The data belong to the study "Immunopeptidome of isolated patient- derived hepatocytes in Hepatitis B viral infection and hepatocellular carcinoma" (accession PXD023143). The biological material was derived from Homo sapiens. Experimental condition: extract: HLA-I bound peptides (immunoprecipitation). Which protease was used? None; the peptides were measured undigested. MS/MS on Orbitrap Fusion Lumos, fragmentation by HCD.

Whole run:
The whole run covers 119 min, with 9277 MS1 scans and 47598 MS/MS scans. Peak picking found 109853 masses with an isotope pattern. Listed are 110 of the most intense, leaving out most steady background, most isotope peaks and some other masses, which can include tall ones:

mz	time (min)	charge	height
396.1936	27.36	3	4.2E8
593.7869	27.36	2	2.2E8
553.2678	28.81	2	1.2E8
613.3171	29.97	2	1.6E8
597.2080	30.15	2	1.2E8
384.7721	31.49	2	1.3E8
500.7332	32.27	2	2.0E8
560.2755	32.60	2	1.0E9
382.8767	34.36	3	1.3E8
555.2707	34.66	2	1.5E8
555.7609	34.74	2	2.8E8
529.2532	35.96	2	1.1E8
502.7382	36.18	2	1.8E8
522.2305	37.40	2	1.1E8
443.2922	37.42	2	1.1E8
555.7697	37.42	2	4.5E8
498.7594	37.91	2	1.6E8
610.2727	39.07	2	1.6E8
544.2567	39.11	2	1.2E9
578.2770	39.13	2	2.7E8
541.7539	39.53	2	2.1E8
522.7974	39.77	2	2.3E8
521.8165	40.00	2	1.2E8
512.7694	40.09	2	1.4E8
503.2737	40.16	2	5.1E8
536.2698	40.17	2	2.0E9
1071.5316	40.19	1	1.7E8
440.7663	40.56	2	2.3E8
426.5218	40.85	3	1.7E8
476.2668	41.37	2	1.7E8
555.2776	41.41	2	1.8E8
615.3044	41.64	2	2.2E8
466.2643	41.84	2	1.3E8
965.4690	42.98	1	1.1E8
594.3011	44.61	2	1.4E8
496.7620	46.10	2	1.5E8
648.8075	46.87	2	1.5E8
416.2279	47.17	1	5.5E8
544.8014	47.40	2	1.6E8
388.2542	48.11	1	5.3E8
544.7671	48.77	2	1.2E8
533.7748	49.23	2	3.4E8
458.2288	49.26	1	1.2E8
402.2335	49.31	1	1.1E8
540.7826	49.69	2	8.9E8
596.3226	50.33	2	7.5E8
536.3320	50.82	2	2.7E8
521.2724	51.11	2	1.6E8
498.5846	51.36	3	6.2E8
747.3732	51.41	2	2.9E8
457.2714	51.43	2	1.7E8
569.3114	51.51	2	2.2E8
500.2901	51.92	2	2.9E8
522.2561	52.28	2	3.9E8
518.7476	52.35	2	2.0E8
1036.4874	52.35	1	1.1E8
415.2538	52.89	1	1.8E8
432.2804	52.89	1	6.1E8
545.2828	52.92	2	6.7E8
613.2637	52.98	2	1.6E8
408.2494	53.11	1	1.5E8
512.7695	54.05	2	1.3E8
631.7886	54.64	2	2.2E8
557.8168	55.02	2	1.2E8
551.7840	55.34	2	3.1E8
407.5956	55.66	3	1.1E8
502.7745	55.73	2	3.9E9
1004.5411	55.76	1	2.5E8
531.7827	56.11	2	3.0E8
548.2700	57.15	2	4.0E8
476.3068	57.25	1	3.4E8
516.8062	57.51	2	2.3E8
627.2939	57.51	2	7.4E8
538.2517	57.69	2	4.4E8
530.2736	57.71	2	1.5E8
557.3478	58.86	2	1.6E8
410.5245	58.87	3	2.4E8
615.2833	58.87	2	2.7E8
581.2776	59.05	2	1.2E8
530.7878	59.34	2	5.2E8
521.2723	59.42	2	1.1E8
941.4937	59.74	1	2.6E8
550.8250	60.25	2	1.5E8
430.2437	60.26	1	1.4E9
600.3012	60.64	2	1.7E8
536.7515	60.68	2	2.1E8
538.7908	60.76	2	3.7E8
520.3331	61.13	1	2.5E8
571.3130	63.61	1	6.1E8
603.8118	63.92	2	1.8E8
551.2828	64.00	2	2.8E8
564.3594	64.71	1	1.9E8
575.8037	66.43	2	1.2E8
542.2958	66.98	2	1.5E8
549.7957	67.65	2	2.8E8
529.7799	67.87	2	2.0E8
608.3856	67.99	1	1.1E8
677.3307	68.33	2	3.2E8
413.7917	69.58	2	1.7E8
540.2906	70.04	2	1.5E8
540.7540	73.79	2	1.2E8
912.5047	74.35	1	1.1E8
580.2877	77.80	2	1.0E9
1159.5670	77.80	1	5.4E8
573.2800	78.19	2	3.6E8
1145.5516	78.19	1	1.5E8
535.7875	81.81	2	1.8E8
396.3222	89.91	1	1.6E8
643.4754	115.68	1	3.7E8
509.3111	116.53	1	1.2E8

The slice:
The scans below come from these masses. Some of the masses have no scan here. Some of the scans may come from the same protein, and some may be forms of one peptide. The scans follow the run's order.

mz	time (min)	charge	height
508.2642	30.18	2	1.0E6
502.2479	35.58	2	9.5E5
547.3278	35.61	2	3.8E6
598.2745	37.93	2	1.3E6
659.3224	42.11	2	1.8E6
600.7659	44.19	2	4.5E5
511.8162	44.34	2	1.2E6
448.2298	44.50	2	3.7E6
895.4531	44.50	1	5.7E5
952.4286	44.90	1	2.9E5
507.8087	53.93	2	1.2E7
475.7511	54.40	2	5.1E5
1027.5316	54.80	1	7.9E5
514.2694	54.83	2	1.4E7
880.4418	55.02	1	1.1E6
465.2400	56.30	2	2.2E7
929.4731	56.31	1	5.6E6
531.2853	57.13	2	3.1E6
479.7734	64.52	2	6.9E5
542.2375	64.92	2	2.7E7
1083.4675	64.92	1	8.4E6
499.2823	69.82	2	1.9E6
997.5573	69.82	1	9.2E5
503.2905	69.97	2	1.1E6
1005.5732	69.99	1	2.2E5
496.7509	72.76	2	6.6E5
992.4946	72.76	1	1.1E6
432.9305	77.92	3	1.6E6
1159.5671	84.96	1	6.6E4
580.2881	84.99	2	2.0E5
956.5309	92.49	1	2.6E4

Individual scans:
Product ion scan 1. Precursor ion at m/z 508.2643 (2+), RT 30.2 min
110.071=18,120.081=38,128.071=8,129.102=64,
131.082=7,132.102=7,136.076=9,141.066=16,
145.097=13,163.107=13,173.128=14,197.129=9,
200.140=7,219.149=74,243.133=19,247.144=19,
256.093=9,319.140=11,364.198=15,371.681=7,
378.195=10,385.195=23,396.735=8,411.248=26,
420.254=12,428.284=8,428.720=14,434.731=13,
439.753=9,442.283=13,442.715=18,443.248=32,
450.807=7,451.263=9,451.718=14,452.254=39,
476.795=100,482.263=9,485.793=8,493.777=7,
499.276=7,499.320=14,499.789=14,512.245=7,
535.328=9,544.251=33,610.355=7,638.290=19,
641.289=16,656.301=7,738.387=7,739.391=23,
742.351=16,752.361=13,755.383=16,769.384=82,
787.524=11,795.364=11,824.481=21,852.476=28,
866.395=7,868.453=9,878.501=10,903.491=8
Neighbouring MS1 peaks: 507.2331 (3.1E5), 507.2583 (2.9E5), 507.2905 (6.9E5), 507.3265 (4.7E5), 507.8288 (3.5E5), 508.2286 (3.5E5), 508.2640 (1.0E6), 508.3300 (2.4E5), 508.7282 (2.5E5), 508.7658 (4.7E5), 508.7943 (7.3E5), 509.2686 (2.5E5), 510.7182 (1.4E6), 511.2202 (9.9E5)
Proposed sequence: FVKENHEL
Match probability: 99%
Fragment ions: imm H = 110.071; imm F = 120.081; y(1) = 132.102; a(2) = 219.149; y(2)-H2O = 243.133; b(2) = 247.144; b(6)^2+ = 378.195; y(6)^2+ = 385.195; y(7)^2+ = 434.731; b(7)^2+ = 442.715; y(4) = 512.245; y(5) = 641.289; y(6)-NH3 = 752.361; b(6) = 755.383; y(6) = 769.384; y(7) = 868.453

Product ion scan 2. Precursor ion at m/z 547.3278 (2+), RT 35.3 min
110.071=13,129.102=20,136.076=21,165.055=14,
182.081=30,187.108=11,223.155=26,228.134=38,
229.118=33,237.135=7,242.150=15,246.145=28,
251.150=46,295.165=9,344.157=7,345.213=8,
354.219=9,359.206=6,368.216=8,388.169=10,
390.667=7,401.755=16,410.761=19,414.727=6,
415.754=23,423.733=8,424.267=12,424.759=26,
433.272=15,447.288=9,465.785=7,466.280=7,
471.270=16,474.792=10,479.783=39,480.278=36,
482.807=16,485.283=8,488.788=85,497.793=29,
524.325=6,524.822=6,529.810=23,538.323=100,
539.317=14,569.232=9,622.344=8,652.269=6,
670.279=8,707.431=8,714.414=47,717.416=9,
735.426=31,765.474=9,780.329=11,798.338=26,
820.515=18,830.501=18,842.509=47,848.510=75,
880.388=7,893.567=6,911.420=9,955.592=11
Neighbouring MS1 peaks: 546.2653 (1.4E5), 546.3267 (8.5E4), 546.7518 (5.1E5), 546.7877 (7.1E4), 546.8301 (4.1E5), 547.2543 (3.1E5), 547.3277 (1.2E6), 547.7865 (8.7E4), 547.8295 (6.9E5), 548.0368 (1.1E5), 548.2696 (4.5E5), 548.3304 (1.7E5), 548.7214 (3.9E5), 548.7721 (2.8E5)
Proposed sequence: EAKRHLLQV
Match probability: 99%
Fragment ions: imm H = 110.071; internal-HL-CO = 223.155; y(2)-H2O = 228.134; y(2)-NH3 = 229.118; internal-LQ = 242.150; y(2) = 246.145; internal-HL = 251.150; b(6)^2+ = 368.216; b(7)-H2O^2+ = 415.754; b(7)^2+ = 424.759; y(7)^2+ = 447.288; b(8)-H2O^2+ = 479.783; b(8)-NH3^2+ = 480.278; y(8)^2+ = 482.807; b(4) = 485.283; b(8)^2+ = 488.788; prec-H2O^2+ = 538.323; b(5) = 622.344; a(6) = 707.431; b(6)-H2O = 717.416; b(6) = 735.426; y(6) = 765.474; a(7) = 820.515; b(7)-H2O = 830.501; b(7) = 848.510; y(7) = 893.567

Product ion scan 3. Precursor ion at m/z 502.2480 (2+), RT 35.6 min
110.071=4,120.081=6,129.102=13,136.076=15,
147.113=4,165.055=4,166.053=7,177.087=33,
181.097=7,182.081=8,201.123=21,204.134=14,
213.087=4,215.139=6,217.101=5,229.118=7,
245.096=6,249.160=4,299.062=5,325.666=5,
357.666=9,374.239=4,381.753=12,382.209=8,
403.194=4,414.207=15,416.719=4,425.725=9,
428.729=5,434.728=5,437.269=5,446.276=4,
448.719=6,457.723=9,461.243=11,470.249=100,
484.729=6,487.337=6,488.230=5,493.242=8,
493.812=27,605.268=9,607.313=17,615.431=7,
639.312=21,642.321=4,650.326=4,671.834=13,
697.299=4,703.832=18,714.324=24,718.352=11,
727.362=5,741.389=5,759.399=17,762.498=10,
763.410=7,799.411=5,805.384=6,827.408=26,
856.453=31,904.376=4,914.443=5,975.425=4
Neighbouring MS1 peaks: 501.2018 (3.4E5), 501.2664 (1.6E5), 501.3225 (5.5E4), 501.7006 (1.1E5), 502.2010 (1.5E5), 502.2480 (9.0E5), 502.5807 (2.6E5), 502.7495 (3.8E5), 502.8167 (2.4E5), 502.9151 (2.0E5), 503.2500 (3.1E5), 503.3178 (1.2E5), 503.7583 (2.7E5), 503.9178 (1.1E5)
Proposed sequence: M(+15.99)PSRPELSA
Match probability: 99%
Fragment ions: y(2) = 177.087; b(2)-CH4SO = 181.097; a(2) = 217.101; b(2) = 245.096; b(6)^2+ = 357.666; b(7)^2+ = 414.207; y(8)^2+ = 428.729; b(8)-H2O^2+ = 448.719; b(8)^2+ = 457.723; prec-CH4SO^2+ = 470.249; b(4) = 488.230; prec-H2O^2+ = 493.242; b(6)-CH4SO = 650.326; b(6)-NH3 = 697.299; b(6) = 714.324; y(7)-H2O = 741.389; y(7) = 759.399; b(7)-CH4SO = 763.410; a(7) = 799.411; b(7) = 827.408; y(8) = 856.453; b(8) = 914.443

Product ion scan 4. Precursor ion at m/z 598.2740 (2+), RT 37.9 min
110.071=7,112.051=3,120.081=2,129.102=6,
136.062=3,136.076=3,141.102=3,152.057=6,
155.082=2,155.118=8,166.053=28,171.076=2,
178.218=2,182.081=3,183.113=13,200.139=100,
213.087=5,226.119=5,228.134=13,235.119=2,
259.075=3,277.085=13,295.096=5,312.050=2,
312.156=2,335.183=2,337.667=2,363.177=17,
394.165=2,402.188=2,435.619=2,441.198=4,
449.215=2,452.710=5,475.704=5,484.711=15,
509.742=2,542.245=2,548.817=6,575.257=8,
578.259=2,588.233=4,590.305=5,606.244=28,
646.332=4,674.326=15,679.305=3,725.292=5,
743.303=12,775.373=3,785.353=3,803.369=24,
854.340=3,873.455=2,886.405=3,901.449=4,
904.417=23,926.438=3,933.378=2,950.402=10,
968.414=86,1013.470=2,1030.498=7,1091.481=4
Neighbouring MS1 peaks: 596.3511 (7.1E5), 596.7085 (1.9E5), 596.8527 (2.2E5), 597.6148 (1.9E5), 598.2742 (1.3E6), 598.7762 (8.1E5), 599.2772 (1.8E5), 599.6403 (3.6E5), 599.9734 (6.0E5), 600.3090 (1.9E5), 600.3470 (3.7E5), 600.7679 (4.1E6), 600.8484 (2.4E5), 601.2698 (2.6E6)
Proposed sequence: NLPQHPDVEM(+15.99)
Match probability: 99%
Fragment ions: imm H = 110.071; y(1) = 166.053; a(2) = 200.139; internal-PD = 213.087; internal-PQ = 226.119; b(2) = 228.134; internal-HP = 235.119; y(2)-H2O = 277.085; y(2) = 295.096; internal-PDV = 312.156; internal-PQH = 363.177; y(3) = 394.165; internal-PDVE = 441.198; internal-HPDV = 449.215; y(8)-CH4SO^2+ = 452.710; y(8)-H2O^2+ = 475.704; y(8)^2+ = 484.711; y(5)-CH4SO = 542.245; internal-PQHPD = 575.257; y(5)-H2O = 588.233; b(5) = 590.305; y(5) = 606.244; internal-PQHPDV = 674.326; y(6)-CH4SO = 679.305; y(6)-H2O = 725.292; y(6) = 743.303; b(7)-NH3 = 785.353; y(7)-NH3 = 854.340; a(8) = 873.455; b(8) = 901.449; y(8)-CH4SO = 904.417; y(8)-H2O = 950.402; y(8) = 968.414; b(9)-NH3 = 1013.470; b(9) = 1030.498

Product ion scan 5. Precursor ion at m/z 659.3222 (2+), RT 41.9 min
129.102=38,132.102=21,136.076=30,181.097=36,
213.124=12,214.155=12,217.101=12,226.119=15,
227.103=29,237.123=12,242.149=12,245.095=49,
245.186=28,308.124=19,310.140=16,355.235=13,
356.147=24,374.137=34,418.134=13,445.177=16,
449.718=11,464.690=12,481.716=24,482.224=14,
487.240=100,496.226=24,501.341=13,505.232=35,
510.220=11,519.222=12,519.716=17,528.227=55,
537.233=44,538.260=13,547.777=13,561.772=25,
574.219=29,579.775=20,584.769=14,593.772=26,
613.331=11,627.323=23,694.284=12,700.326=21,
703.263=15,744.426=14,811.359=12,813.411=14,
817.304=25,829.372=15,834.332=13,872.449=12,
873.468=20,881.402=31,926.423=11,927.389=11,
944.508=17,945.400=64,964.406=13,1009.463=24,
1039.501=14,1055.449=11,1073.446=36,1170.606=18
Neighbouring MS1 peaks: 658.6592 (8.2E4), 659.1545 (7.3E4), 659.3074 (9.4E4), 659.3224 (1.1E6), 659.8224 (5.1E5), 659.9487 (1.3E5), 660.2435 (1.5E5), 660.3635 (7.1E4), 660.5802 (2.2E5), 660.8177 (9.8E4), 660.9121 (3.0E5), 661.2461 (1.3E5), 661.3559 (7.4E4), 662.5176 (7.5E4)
Proposed sequence: M(+15.99)PEAEENKQII
Match probability: 99%
Fragment ions: y(1) = 132.102; b(2)-CH4SO = 181.097; internal-QI-CO = 214.155; a(2) = 217.101; internal-PE = 227.103; internal-QI = 242.149; b(2) = 245.095; y(2) = 245.186; b(3)-CH4SO = 310.140; y(3)-H2O = 355.235; b(3) = 374.137; b(4) = 445.177; b(8)-NH3^2+ = 464.690; y(4) = 501.341; b(5)-CH4SO = 510.220; b(9)-H2O^2+ = 528.227; b(9)^2+ = 537.233; b(5) = 574.219; b(10)-H2O^2+ = 584.769; b(10)^2+ = 593.772; prec-CH4SO^2+ = 627.323; b(6) = 703.263; y(6) = 744.426; b(7) = 817.304; y(7) = 873.468; b(8)-CH4SO = 881.402; b(8)-H2O = 927.389; y(8) = 944.508; b(8) = 945.400; b(9)-CH4SO = 1009.463; b(9)-H2O = 1055.449; y(10) = 1170.606

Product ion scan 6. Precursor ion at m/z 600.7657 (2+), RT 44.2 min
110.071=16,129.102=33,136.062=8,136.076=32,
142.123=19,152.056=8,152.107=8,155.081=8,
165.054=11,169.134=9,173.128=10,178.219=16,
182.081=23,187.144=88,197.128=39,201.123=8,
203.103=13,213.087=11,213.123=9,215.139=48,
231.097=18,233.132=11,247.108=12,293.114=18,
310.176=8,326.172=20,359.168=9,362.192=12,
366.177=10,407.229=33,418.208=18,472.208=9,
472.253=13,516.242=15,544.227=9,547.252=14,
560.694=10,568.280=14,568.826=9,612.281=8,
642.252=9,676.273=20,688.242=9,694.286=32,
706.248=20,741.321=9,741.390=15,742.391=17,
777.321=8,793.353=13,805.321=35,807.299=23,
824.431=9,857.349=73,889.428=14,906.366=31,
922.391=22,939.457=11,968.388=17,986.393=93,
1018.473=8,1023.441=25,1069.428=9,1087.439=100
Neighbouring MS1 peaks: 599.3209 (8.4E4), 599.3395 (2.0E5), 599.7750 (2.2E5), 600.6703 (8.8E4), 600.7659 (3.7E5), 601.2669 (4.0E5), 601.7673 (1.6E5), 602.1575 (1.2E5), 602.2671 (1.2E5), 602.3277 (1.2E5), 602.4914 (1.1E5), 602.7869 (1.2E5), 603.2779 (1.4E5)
Proposed sequence: ITEYM(+15.99)EHVY
Match probability: 99%
Fragment ions: imm H = 110.071; imm Y = 136.076; y(1) = 182.081; a(2) = 187.144; b(2)-H2O = 197.128; internal-TE-CO = 203.103; internal-TE-H2O = 213.087; b(2) = 215.139; internal-TE = 231.097; internal-EY = 293.114; b(3)-H2O = 326.172; internal-EHV = 366.177; y(3) = 418.208; y(8)^2+ = 544.227; y(4) = 547.252; y(5)-H2O = 676.273; y(5) = 694.286; y(6)-CH4SO = 793.353; y(6) = 857.349; y(7)-CH4SO = 922.391; y(7)-H2O = 968.388; y(7) = 986.393; y(8)-CH4SO = 1023.441; y(8)-H2O = 1069.428; y(8) = 1087.439

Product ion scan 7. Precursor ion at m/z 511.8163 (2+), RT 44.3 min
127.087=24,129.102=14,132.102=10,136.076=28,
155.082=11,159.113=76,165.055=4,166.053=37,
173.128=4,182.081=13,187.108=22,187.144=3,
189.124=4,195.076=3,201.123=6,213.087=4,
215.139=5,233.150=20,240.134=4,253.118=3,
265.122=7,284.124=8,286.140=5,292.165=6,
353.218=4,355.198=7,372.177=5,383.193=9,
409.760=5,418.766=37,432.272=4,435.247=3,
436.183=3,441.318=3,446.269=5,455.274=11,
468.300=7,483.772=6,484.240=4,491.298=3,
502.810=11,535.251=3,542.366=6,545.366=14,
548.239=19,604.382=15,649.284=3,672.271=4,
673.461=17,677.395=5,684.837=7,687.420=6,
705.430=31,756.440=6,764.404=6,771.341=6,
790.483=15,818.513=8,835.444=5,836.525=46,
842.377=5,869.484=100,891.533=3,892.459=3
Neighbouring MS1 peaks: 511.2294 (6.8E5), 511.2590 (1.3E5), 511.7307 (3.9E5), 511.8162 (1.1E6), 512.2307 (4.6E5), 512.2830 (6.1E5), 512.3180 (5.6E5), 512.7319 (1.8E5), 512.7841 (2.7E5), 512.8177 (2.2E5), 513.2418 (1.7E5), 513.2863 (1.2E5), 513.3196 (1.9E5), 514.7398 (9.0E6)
Proposed sequence: SVYKKALTL
Match probability: 99%
Fragment ions: y(1) = 132.102; imm Y = 136.076; a(2) = 159.113; b(2) = 187.108; y(2)-H2O = 215.139; y(2) = 233.150; internal-YK = 292.165; y(7)-H2O^2+ = 409.760; y(7)^2+ = 418.766; internal-KKAL = 441.318; b(8)^2+ = 446.269; y(8)^2+ = 468.300; internal-YKKA = 491.298; prec-H2O^2+ = 502.810; y(5) = 545.366; y(6) = 673.461; b(6) = 677.395; b(7) = 790.483; y(7)-H2O = 818.513; y(7) = 836.525; b(8) = 891.533

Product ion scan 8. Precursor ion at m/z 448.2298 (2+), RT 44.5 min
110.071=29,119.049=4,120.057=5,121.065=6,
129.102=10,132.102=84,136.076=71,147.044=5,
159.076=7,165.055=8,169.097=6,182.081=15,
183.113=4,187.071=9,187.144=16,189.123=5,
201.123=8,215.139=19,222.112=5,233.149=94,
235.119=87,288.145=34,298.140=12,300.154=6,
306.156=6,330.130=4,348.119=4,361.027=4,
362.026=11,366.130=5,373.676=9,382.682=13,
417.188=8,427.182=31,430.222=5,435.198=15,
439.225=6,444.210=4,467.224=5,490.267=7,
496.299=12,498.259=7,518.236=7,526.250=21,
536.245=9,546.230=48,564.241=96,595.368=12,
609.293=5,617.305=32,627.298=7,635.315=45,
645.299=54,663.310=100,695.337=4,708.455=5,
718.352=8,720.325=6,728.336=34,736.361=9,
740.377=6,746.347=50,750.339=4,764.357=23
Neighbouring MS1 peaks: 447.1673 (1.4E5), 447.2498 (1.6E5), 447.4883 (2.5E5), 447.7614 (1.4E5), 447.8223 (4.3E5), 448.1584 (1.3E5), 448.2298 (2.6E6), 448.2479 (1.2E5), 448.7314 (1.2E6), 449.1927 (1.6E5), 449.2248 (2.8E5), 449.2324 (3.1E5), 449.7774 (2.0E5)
Proposed sequence: HPAEEVTL
Match probability: 99%
Fragment ions: imm H = 110.071; y(1) = 132.102; internal-PA = 169.097; internal-VT-H2O = 183.113; internal-VT = 201.123; y(2)-H2O = 215.139; y(2) = 233.149; b(2) = 235.119; b(3)-H2O = 288.145; internal-PAE = 298.140; b(3) = 306.156; internal-AEE = 330.130; b(7)-H2O^2+ = 373.676; b(7)^2+ = 382.682; b(4)-H2O = 417.188; internal-PAEE = 427.182; b(4) = 435.198; prec-H2O^2+ = 439.225; internal-PAEEV = 526.250; a(5) = 536.245; b(5)-H2O = 546.230; b(5) = 564.241; internal-PAEEVT = 627.298; a(6) = 635.315; b(6)-H2O = 645.299; b(6) = 663.310; a(7) = 736.361; y(7)-H2O = 740.377; b(7)-H2O = 746.347; b(7) = 764.357

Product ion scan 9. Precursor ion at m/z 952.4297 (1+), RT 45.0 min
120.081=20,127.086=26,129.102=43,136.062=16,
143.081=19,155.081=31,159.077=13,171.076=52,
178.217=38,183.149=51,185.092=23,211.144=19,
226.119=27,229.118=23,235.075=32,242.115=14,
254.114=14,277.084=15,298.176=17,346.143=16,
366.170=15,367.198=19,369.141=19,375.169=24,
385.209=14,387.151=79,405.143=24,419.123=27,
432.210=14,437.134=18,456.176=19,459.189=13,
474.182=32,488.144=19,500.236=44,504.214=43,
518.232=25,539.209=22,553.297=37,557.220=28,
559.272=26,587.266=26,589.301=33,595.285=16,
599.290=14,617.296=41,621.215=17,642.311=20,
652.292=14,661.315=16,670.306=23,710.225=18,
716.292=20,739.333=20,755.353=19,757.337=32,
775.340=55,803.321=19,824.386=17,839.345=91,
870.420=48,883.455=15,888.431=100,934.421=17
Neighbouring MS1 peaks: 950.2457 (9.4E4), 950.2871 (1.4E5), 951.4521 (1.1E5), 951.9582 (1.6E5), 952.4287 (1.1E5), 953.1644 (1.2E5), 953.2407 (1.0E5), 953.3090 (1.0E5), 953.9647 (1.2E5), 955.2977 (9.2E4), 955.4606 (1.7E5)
Proposed sequence: LPSSDSM(+15.99)SL
Match probability: 99%
Fragment ions: a(2) = 183.149; b(2) = 211.144; b(3) = 298.176; y(3) = 366.170; b(4)-H2O = 367.198; b(4) = 385.209; b(5) = 500.236; a(6) = 559.272; b(6) = 587.266; b(7)-CH4SO = 670.306; b(7)-H2O = 716.292; b(8)-CH4SO = 757.337; b(8)-H2O = 803.321; y(8) = 839.345; prec-CH4SO = 888.431; prec-H2O = 934.421

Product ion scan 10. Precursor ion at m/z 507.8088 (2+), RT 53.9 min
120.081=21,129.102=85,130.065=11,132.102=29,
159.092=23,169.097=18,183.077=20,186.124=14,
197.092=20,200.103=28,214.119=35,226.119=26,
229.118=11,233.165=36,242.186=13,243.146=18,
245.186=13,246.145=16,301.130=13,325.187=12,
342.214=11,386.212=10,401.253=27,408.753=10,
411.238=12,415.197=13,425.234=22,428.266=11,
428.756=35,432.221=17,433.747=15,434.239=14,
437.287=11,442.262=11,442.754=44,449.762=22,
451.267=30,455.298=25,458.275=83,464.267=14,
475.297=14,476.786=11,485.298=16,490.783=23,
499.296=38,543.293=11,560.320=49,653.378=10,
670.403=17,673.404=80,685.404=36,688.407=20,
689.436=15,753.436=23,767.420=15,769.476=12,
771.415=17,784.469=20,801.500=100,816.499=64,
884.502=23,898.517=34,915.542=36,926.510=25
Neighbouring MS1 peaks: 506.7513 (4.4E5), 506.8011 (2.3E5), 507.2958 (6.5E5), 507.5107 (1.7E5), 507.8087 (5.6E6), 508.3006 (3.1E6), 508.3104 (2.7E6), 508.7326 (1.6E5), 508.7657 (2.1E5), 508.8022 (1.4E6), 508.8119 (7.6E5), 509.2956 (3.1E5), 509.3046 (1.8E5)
Proposed sequence: VNKLKWNL
Match probability: 99%
Fragment ions: y(1) = 132.102; imm W = 159.092; a(2) = 186.124; b(2)-NH3 = 197.092; b(2) = 214.119; y(2)-NH3 = 229.118; internal-KL = 242.186; internal-NK = 243.146; y(2) = 246.145; internal-WN = 301.130; b(3)-NH3 = 325.187; b(3) = 342.214; y(6)^2+ = 401.253; y(3)-NH3 = 415.197; internal-LKW = 428.266; y(3) = 432.221; b(7)-NH3^2+ = 433.747; b(4)-H2O = 437.287; b(7)^2+ = 442.262; y(7)-NH3^2+ = 449.762; b(4) = 455.298; y(7)^2+ = 458.275; prec-NH3^2+ = 499.296; y(4)-NH3 = 543.293; y(4) = 560.320; y(5) = 673.404; b(6) = 769.476; y(6)-NH3 = 784.469; y(6) = 801.500; y(7)-NH3 = 898.517; y(7) = 915.542

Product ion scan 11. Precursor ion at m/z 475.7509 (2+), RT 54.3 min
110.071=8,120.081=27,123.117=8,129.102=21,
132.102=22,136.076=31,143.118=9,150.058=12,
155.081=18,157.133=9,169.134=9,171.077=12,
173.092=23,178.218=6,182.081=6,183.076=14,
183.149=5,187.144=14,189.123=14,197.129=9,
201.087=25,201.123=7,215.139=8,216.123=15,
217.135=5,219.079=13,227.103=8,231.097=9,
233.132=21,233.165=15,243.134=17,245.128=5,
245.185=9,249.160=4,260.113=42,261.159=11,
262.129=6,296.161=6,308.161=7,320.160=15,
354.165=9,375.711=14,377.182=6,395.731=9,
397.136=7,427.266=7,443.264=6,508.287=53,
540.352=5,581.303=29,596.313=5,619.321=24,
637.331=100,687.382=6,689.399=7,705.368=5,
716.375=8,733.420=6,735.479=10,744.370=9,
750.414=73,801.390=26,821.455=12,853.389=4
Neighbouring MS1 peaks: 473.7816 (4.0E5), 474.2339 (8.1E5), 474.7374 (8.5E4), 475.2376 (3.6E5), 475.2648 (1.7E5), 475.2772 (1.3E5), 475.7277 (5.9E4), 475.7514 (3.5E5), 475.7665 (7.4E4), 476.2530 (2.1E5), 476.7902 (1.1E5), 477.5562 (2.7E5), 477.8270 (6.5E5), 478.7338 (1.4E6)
Proposed sequence: EALERYGL
Match probability: 99%
Fragment ions: y(1) = 132.102; imm Y = 136.076; a(2) = 173.092; b(2)-H2O = 183.076; y(2) = 189.123; b(2) = 201.087; internal-LE-CO = 215.139; internal-LE = 243.134; b(3)-H2O = 296.161; y(6)^2+ = 375.711; y(4) = 508.287; b(5)-H2O = 581.303; y(5)-H2O = 619.321; y(5) = 637.331; b(6)-H2O = 744.370; y(6) = 750.414; b(7)-H2O = 801.390; y(7) = 821.455

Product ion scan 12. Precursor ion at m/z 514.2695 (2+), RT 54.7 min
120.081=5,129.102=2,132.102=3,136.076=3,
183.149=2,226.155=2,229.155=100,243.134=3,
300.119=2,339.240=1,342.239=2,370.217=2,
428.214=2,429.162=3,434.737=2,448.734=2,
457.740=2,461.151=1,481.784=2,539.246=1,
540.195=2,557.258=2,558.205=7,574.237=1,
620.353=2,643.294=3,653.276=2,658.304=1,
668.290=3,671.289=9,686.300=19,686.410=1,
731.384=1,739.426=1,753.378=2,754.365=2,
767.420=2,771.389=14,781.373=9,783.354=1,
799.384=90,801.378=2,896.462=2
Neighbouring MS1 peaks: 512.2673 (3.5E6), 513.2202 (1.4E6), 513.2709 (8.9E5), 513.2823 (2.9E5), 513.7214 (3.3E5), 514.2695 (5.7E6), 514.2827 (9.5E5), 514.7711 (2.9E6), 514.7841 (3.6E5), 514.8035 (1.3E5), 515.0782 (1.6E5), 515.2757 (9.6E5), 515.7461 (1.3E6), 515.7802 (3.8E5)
Proposed sequence: KPSDEELPL
Match probability: 99%
Fragment ions: y(1) = 132.102; b(2) = 226.155; y(2) = 229.155; internal-EL = 243.134; internal-PSD = 300.119; y(3) = 342.239; b(4) = 428.214; internal-PSDE = 429.162; internal-SDEE = 461.151; b(5)-H2O = 539.246; b(5) = 557.258; internal-PSDEE = 558.205; a(6) = 658.304; b(6)-H2O = 668.290; internal-PSDEEL = 671.289; b(6) = 686.300; a(7) = 771.389; b(7)-H2O = 781.373; b(7) = 799.384

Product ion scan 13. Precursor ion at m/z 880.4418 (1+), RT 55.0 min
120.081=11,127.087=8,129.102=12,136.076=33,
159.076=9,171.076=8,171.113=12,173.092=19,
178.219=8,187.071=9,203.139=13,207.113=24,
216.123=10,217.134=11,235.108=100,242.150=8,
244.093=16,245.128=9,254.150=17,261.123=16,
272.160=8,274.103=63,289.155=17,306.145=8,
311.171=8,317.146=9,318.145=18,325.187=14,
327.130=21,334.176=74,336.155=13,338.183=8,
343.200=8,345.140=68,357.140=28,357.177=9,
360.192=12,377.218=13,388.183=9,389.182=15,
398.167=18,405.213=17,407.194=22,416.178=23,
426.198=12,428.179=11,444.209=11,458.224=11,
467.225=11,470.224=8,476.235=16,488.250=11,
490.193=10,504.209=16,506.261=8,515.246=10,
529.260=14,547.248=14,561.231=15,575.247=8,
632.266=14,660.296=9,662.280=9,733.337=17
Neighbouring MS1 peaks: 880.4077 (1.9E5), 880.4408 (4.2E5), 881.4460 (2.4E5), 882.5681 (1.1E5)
Proposed sequence: YAVATGDAL
Match probability: 99%
Fragment ions: imm Y = 136.076; y(2) = 203.139; a(2) = 207.113; b(2) = 235.108; internal-AVA = 242.150; internal-GDA = 244.093; internal-VAT-H2O = 254.150; internal-VAT = 272.160; internal-TGD = 274.103; b(3) = 334.176; internal-AVAT = 343.200; internal-ATGD = 345.140; y(4)-H2O = 357.177; a(4) = 377.218; b(4) = 405.213; y(5)-H2O = 458.224; y(5) = 476.235; b(5)-H2O = 488.250; b(5) = 506.261; y(6)-H2O = 529.260; b(7)-H2O = 660.296
Apparently also in the isolation window: FPSGDASSL, charge 1, m/z 880.41; its peaks: b(2) = 245.128; b(4) = 389.182; b(5) = 504.209; b(6) = 575.247; b(7) = 662.280; y(8) = 733.337

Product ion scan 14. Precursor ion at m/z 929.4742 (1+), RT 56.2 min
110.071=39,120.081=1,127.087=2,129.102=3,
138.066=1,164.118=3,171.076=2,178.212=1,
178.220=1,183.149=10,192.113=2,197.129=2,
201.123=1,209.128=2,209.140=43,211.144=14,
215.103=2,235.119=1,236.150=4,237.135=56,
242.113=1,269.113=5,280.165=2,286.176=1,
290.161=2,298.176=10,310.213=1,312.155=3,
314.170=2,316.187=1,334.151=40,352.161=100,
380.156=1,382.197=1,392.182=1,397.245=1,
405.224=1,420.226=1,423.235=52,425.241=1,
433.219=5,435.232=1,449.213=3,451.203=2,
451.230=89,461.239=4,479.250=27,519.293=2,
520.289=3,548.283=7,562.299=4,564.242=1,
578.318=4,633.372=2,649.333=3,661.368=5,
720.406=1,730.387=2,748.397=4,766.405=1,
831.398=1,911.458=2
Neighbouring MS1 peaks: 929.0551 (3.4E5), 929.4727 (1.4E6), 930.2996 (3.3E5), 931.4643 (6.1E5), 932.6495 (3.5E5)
Proposed sequence: HVDVPLSY
Match probability: 99%
Fragment ions: imm H = 110.071; internal-PL-CO = 183.149; internal-VP = 197.129; internal-LS = 201.123; a(2) = 209.140; internal-PL = 211.144; internal-VD = 215.103; b(2) = 237.135; y(2) = 269.113; internal-PLS-H2O = 280.165; internal-PLS = 298.176; internal-VPL = 310.213; internal-DVP = 312.155; internal-VDV = 314.170; b(3) = 352.161; y(3) = 382.197; internal-VPLS = 397.245; a(4) = 423.235; internal-DVPL = 425.241; b(4)-H2O = 433.219; b(4) = 451.230; y(4)-H2O = 461.239; y(4) = 479.250; a(5) = 520.289; b(5) = 548.283; y(5) = 578.318; a(6) = 633.372; b(6) = 661.368; a(7) = 720.406; b(7)-H2O = 730.387; b(7) = 748.397; prec-H2O = 911.458

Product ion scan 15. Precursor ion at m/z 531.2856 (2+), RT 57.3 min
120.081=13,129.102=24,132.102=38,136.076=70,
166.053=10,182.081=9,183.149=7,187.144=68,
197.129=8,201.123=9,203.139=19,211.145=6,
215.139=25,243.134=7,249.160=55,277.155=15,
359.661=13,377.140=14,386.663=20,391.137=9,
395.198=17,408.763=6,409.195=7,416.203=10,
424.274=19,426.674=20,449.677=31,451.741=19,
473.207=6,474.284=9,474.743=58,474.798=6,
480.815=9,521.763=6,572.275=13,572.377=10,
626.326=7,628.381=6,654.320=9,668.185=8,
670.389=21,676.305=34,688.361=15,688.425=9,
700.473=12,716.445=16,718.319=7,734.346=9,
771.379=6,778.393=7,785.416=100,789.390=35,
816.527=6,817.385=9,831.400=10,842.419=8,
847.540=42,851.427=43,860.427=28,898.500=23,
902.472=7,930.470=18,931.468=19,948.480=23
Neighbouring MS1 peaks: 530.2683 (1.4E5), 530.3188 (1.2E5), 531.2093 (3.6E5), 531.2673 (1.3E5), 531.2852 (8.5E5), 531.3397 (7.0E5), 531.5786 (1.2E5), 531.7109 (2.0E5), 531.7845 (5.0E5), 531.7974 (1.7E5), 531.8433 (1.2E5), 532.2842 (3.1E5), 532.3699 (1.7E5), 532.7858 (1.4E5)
Proposed sequence: YLDGREPVL
Match probability: 99%
Fragment ions: y(1) = 132.102; imm Y = 136.076; a(2) = 249.160; b(2) = 277.155; b(7)^2+ = 416.203; y(6) = 670.389; b(6) = 734.346; y(7) = 785.416; b(7) = 831.400; y(8) = 898.500; a(8) = 902.472; b(8) = 930.470; b(8) iso1 = 931.468

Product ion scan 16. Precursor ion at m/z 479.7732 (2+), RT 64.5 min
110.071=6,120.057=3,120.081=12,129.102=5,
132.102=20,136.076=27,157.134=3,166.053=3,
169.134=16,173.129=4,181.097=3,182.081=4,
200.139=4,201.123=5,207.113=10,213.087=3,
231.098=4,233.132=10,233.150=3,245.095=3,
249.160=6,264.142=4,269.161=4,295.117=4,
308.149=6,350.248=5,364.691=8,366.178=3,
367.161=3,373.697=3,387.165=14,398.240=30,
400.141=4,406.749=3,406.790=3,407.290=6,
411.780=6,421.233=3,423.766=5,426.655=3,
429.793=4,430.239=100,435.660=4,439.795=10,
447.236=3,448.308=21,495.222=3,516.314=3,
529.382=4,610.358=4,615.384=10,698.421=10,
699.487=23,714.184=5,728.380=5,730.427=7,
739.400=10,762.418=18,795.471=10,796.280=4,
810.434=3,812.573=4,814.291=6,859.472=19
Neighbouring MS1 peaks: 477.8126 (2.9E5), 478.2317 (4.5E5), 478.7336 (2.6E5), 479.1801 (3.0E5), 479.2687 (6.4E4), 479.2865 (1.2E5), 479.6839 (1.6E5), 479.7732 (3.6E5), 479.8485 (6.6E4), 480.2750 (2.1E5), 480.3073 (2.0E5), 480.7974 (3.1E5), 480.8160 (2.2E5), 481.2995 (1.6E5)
Proposed sequence: VPM(+15.99)VRDLL
Match probability: 99%
Fragment ions: y(1) = 132.102; a(2) = 169.134; y(7)-CH4SO^2+ = 398.240; y(7)-H2O^2+ = 421.233; y(7)^2+ = 430.239; y(4) = 516.314; y(5) = 615.384; y(6)-CH4SO = 698.421; internal-PM(+15.99)VRDL = 728.380; y(6) = 762.418; y(7)-CH4SO = 795.471; y(7) = 859.472

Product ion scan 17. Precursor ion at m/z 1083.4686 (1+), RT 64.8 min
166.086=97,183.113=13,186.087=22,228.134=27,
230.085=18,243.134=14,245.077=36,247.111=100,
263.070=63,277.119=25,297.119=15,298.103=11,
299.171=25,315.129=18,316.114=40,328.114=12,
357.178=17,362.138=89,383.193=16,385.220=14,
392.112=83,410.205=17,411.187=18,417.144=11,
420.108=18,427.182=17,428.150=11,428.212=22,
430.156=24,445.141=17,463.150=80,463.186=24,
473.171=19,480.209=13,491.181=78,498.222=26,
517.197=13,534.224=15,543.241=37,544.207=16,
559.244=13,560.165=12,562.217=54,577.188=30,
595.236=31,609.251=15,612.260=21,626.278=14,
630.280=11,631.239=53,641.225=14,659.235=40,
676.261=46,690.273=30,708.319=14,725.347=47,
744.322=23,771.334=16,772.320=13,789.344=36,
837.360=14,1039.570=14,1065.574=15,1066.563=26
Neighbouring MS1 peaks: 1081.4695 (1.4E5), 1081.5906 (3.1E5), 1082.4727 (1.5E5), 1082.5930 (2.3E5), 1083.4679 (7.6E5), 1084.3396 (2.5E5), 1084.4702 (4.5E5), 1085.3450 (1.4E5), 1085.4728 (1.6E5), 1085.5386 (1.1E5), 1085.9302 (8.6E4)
Proposed sequence: VM(+15.99)DEANLEF
Match probability: 99%
Fragment ions: y(1) = 166.086; b(2)-CH4SO = 183.113; b(2) = 247.111; y(2)-H2O = 277.119; internal-EAN-H2O = 297.119; internal-DEA-H2O = 298.103; internal-ANL = 299.171; internal-EAN = 315.129; internal-DEA = 316.114; internal-NLE = 357.178; b(3) = 362.138; internal-M(+15.99)DE = 392.112; b(4)-CH4SO = 427.182; internal-EANL = 428.212; internal-DEAN = 430.156; internal-M(+15.99)DEA = 463.150; a(4) = 463.186; b(4)-H2O = 473.171; b(4) = 491.181; b(5)-CH4SO = 498.222; a(5) = 534.224; b(5)-H2O = 544.207; b(5) = 562.217; b(6)-CH4SO = 612.260; b(6)-NH3 = 659.235; b(6) = 676.261; b(7)-CH4SO = 725.347; b(7)-H2O = 771.334; b(7)-NH3 = 772.320; b(7) = 789.344; y(7) = 837.360

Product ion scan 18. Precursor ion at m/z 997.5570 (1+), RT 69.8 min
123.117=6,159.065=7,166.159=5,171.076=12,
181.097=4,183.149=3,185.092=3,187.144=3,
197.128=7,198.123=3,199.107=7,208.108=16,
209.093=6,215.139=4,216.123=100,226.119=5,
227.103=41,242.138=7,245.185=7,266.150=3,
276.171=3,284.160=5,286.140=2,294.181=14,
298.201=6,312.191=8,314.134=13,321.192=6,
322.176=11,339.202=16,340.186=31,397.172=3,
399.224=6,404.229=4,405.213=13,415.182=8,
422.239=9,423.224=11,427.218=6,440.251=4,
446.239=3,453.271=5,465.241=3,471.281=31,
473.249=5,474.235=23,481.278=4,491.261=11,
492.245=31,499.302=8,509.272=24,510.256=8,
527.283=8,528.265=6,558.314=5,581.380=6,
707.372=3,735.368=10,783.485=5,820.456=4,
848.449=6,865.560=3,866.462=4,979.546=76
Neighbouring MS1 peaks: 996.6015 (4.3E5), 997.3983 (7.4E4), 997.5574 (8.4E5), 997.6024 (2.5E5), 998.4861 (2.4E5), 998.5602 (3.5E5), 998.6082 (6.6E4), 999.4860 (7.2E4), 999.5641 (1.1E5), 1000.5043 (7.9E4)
Proposed sequence: QPITSPEIL
Match probability: 99%
Fragment ions: a(2) = 198.123; b(2) = 226.119; y(2) = 245.185; internal-TSP = 286.140; internal-PIT-H2O = 294.181; internal-PIT = 312.191; internal-SPE = 314.134; internal-PEI-H2O = 322.176; b(3) = 339.202; internal-PEI = 340.186; internal-PITS = 399.224; internal-TSPE = 415.182; b(4)-H2O = 422.239; b(4)-NH3 = 423.224; internal-SPEI = 427.218; b(4) = 440.251; y(4)-H2O = 453.271; y(4) = 471.281; b(5)-H2O = 509.272; b(5)-NH3 = 510.256; b(5) = 527.283; y(5) = 558.314; b(7)-H2O = 735.368; b(8)-H2O = 848.449; b(8) = 866.462; prec-H2O = 979.546

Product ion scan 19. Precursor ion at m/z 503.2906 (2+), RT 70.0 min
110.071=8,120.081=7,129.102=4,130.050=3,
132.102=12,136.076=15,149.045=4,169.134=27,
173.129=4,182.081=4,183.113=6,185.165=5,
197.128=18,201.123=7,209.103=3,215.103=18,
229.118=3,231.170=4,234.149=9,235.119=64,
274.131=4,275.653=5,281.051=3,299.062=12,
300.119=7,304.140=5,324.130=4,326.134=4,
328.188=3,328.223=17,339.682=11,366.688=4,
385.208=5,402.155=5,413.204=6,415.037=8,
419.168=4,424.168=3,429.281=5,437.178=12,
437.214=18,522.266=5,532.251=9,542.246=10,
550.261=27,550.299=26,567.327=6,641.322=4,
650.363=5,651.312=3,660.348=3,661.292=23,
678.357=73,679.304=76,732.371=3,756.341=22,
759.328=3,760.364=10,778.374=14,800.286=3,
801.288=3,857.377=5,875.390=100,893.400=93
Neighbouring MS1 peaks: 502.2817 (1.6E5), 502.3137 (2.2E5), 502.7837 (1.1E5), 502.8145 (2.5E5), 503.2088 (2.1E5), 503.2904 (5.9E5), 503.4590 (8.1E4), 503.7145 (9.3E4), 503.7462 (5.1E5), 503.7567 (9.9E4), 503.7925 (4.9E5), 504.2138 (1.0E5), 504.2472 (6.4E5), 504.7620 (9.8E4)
Proposed sequence: HADLLQPVL
Match probability: 99%
Fragment ions: imm H = 110.071; y(1) = 132.102; b(2) = 209.103; y(2) = 231.170; b(5)^2+ = 275.653; b(3) = 324.130; y(3) = 328.223; b(6)^2+ = 339.682; b(4) = 437.214; b(5) = 550.299; a(6) = 650.363; b(6)-H2O = 660.348; b(6) = 678.357

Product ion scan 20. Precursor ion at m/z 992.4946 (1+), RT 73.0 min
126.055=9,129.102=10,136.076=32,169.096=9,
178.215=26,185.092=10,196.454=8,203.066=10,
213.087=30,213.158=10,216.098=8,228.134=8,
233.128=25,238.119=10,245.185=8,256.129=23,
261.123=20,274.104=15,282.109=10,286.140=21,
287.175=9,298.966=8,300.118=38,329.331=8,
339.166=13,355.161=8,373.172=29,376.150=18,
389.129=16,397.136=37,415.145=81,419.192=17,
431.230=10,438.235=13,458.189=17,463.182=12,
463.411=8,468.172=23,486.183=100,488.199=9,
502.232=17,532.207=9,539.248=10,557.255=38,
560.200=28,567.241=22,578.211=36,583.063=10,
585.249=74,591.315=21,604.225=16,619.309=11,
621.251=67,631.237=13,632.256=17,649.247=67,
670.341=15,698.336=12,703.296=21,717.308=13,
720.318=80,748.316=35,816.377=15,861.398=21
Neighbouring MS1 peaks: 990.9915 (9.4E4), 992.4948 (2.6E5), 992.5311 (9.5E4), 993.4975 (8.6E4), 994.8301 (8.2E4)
Proposed sequence: YPDSDAVLI
Match probability: 99%
Fragment ions: imm Y = 136.076; a(2) = 233.128; y(2) = 245.185; b(2) = 261.123; internal-SDA = 274.104; internal-PDS-H2O = 282.109; internal-DAV = 286.140; internal-PDS = 300.118; internal-SDAV = 373.172; b(3) = 376.150; internal-DSDA = 389.129; internal-PDSD = 415.145; b(4) = 463.182; internal-PDSDA = 486.183; b(5)-H2O = 560.200; b(5) = 578.211; internal-PDSDAV = 585.249; a(6) = 621.251; b(6)-H2O = 631.237; b(6) = 649.247; a(7) = 720.318; b(7) = 748.316; b(8) = 861.398

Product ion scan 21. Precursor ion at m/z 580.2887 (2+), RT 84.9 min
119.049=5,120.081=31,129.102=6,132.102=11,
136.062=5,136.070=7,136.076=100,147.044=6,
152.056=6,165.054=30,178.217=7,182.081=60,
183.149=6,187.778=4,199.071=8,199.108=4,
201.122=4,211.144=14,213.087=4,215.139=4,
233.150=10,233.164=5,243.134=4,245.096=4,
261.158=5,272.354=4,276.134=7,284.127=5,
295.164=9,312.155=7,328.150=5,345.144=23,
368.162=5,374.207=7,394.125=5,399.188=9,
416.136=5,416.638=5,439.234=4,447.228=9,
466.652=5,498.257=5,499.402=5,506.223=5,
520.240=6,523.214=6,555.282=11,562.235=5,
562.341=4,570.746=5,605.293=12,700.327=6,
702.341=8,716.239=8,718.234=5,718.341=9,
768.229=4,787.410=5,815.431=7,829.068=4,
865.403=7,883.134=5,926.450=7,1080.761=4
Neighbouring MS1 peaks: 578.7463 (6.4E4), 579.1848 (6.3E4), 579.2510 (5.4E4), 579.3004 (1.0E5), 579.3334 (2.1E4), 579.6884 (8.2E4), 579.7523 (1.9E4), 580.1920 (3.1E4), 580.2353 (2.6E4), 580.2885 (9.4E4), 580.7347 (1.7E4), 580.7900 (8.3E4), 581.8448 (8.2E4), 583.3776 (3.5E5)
Proposed sequence: PTEAVGYFLY
Match probability: 99%
Fragment ions: imm F = 120.081; imm Y = 136.076; y(1) = 182.081; b(2) = 199.108; internal-FL-CO = 233.164; internal-FL = 261.158; y(2) = 295.164; b(3) = 328.150; internal-GYF = 368.162; b(4) = 399.188; b(5) = 498.257; b(6) = 555.282; y(4) = 605.293; b(7)-H2O = 700.327; b(7) = 718.341; b(8) = 865.403

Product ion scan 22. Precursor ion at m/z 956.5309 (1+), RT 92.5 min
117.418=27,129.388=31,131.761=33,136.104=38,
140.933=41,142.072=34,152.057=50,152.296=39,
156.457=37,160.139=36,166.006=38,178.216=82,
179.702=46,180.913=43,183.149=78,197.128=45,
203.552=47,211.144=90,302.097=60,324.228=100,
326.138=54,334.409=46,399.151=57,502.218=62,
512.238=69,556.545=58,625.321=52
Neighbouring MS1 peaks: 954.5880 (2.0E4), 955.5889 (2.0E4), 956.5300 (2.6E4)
Proposed sequence: DADPILISL
Match probability: 95%
Fragment ions: b(3) = 302.097; b(4) = 399.151; b(5) = 512.238; b(6) = 625.321

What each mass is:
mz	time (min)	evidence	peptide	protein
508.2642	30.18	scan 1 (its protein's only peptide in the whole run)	FVKENHEL	TRNT1 (rests on one peptide)
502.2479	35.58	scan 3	M(+15.99)PSRPELSA	RND3
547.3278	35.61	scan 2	EAKRHLLQV	UBD
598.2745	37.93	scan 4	NLPQHPDVEM(+15.99)	UBE2Q1
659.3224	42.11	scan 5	M(+15.99)PEAEENKQII	CCND1
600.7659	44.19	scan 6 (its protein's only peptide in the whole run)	ITEYM(+15.99)EHVY	OSBPL2 (rests on one peptide)
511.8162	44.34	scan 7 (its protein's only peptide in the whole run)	SVYKKALTL	ABCC2 (rests on one peptide)
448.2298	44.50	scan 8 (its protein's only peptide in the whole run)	HPAEEVTL	ZNF366 (rests on one peptide)
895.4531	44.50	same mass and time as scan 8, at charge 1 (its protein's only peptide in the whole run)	HPAEEVTL	ZNF366 (rests on one peptide)
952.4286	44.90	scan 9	LPSSDSM(+15.99)SL	SRP72
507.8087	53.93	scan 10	VNKLKWNL	CCND1
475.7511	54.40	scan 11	EALERYGL	RASIP1 (or a close relative)
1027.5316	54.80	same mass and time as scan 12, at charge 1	KPSDEELPL	UBD
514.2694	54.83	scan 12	KPSDEELPL	UBD
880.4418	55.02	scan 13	YAVATGDAL	LGALS3BP
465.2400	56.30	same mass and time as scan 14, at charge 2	HVDVPLSY	SLCO1B3 (or a close relative)
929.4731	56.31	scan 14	HVDVPLSY	SLCO1B3 (or a close relative)
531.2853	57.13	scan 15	YLDGREPVL	RASIP1
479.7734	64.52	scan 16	VPM(+15.99)VRDLL	LGALS3BP
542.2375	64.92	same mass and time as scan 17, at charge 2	VM(+15.99)DEANLEF	SLCO1B3 (or a close relative)
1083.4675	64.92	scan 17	VM(+15.99)DEANLEF	SLCO1B3 (or a close relative)
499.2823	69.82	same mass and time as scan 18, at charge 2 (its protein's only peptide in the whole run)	QPITSPEIL	FERMT2 (rests on one peptide)
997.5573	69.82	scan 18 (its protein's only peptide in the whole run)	QPITSPEIL	FERMT2 (rests on one peptide)
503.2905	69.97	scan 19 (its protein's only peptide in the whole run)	HADLLQPVL	AKAP17A (rests on one peptide)
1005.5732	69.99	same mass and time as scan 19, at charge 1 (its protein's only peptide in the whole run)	HADLLQPVL	AKAP17A (rests on one peptide)
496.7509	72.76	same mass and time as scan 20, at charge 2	YPDSDAVLI	RND3 (or a close relative)
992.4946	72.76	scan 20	YPDSDAVLI	RND3 (or a close relative)
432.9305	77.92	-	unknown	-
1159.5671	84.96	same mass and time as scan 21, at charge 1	PTEAVGYFLY	LRPPRC
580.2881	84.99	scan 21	PTEAVGYFLY	LRPPRC
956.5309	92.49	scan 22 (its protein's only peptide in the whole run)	DADPILISL	CORO1B (rests on one peptide)

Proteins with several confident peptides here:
- Scans 2 and 12: 2 peptides of Ubiquitin D (UBD, O15205). These scans cover residues 82-90 and 98-106 of its 165 residues.
- Scans 3 and 20: 2 peptides of Rho-related GTP-binding protein RhoE (RND3, P61587). These scans cover residues 92-100 and 220-228 of its 244 residues. 1 of the peptides could also come from a close relative.
- Scans 5 and 10: 2 peptides of G1/S-specific cyclin-D1 (CCND1, P24385). These scans cover residues 145-152 and 168-178 of its 295 residues.
- Scans 11 and 15: 2 peptides of Ras-interacting protein 1 (RASIP1, Q5U651). These scans cover residues 178-185 and 537-545 of its 963 residues. 1 of the peptides could also come from a close relative.
- Scans 13 and 16: 2 peptides of Galectin-3-binding protein (LGALS3BP, Q08380). These scans cover residues 202-209 and 266-274 of its 585 residues.
- Scans 14 and 17: 2 peptides of Solute carrier organic anion transporter family member 1B3 (SLCO1B3, Q9NPD5). These scans cover residues 451-458 and 665-673 of its 702 residues. Each could also come from a close relative.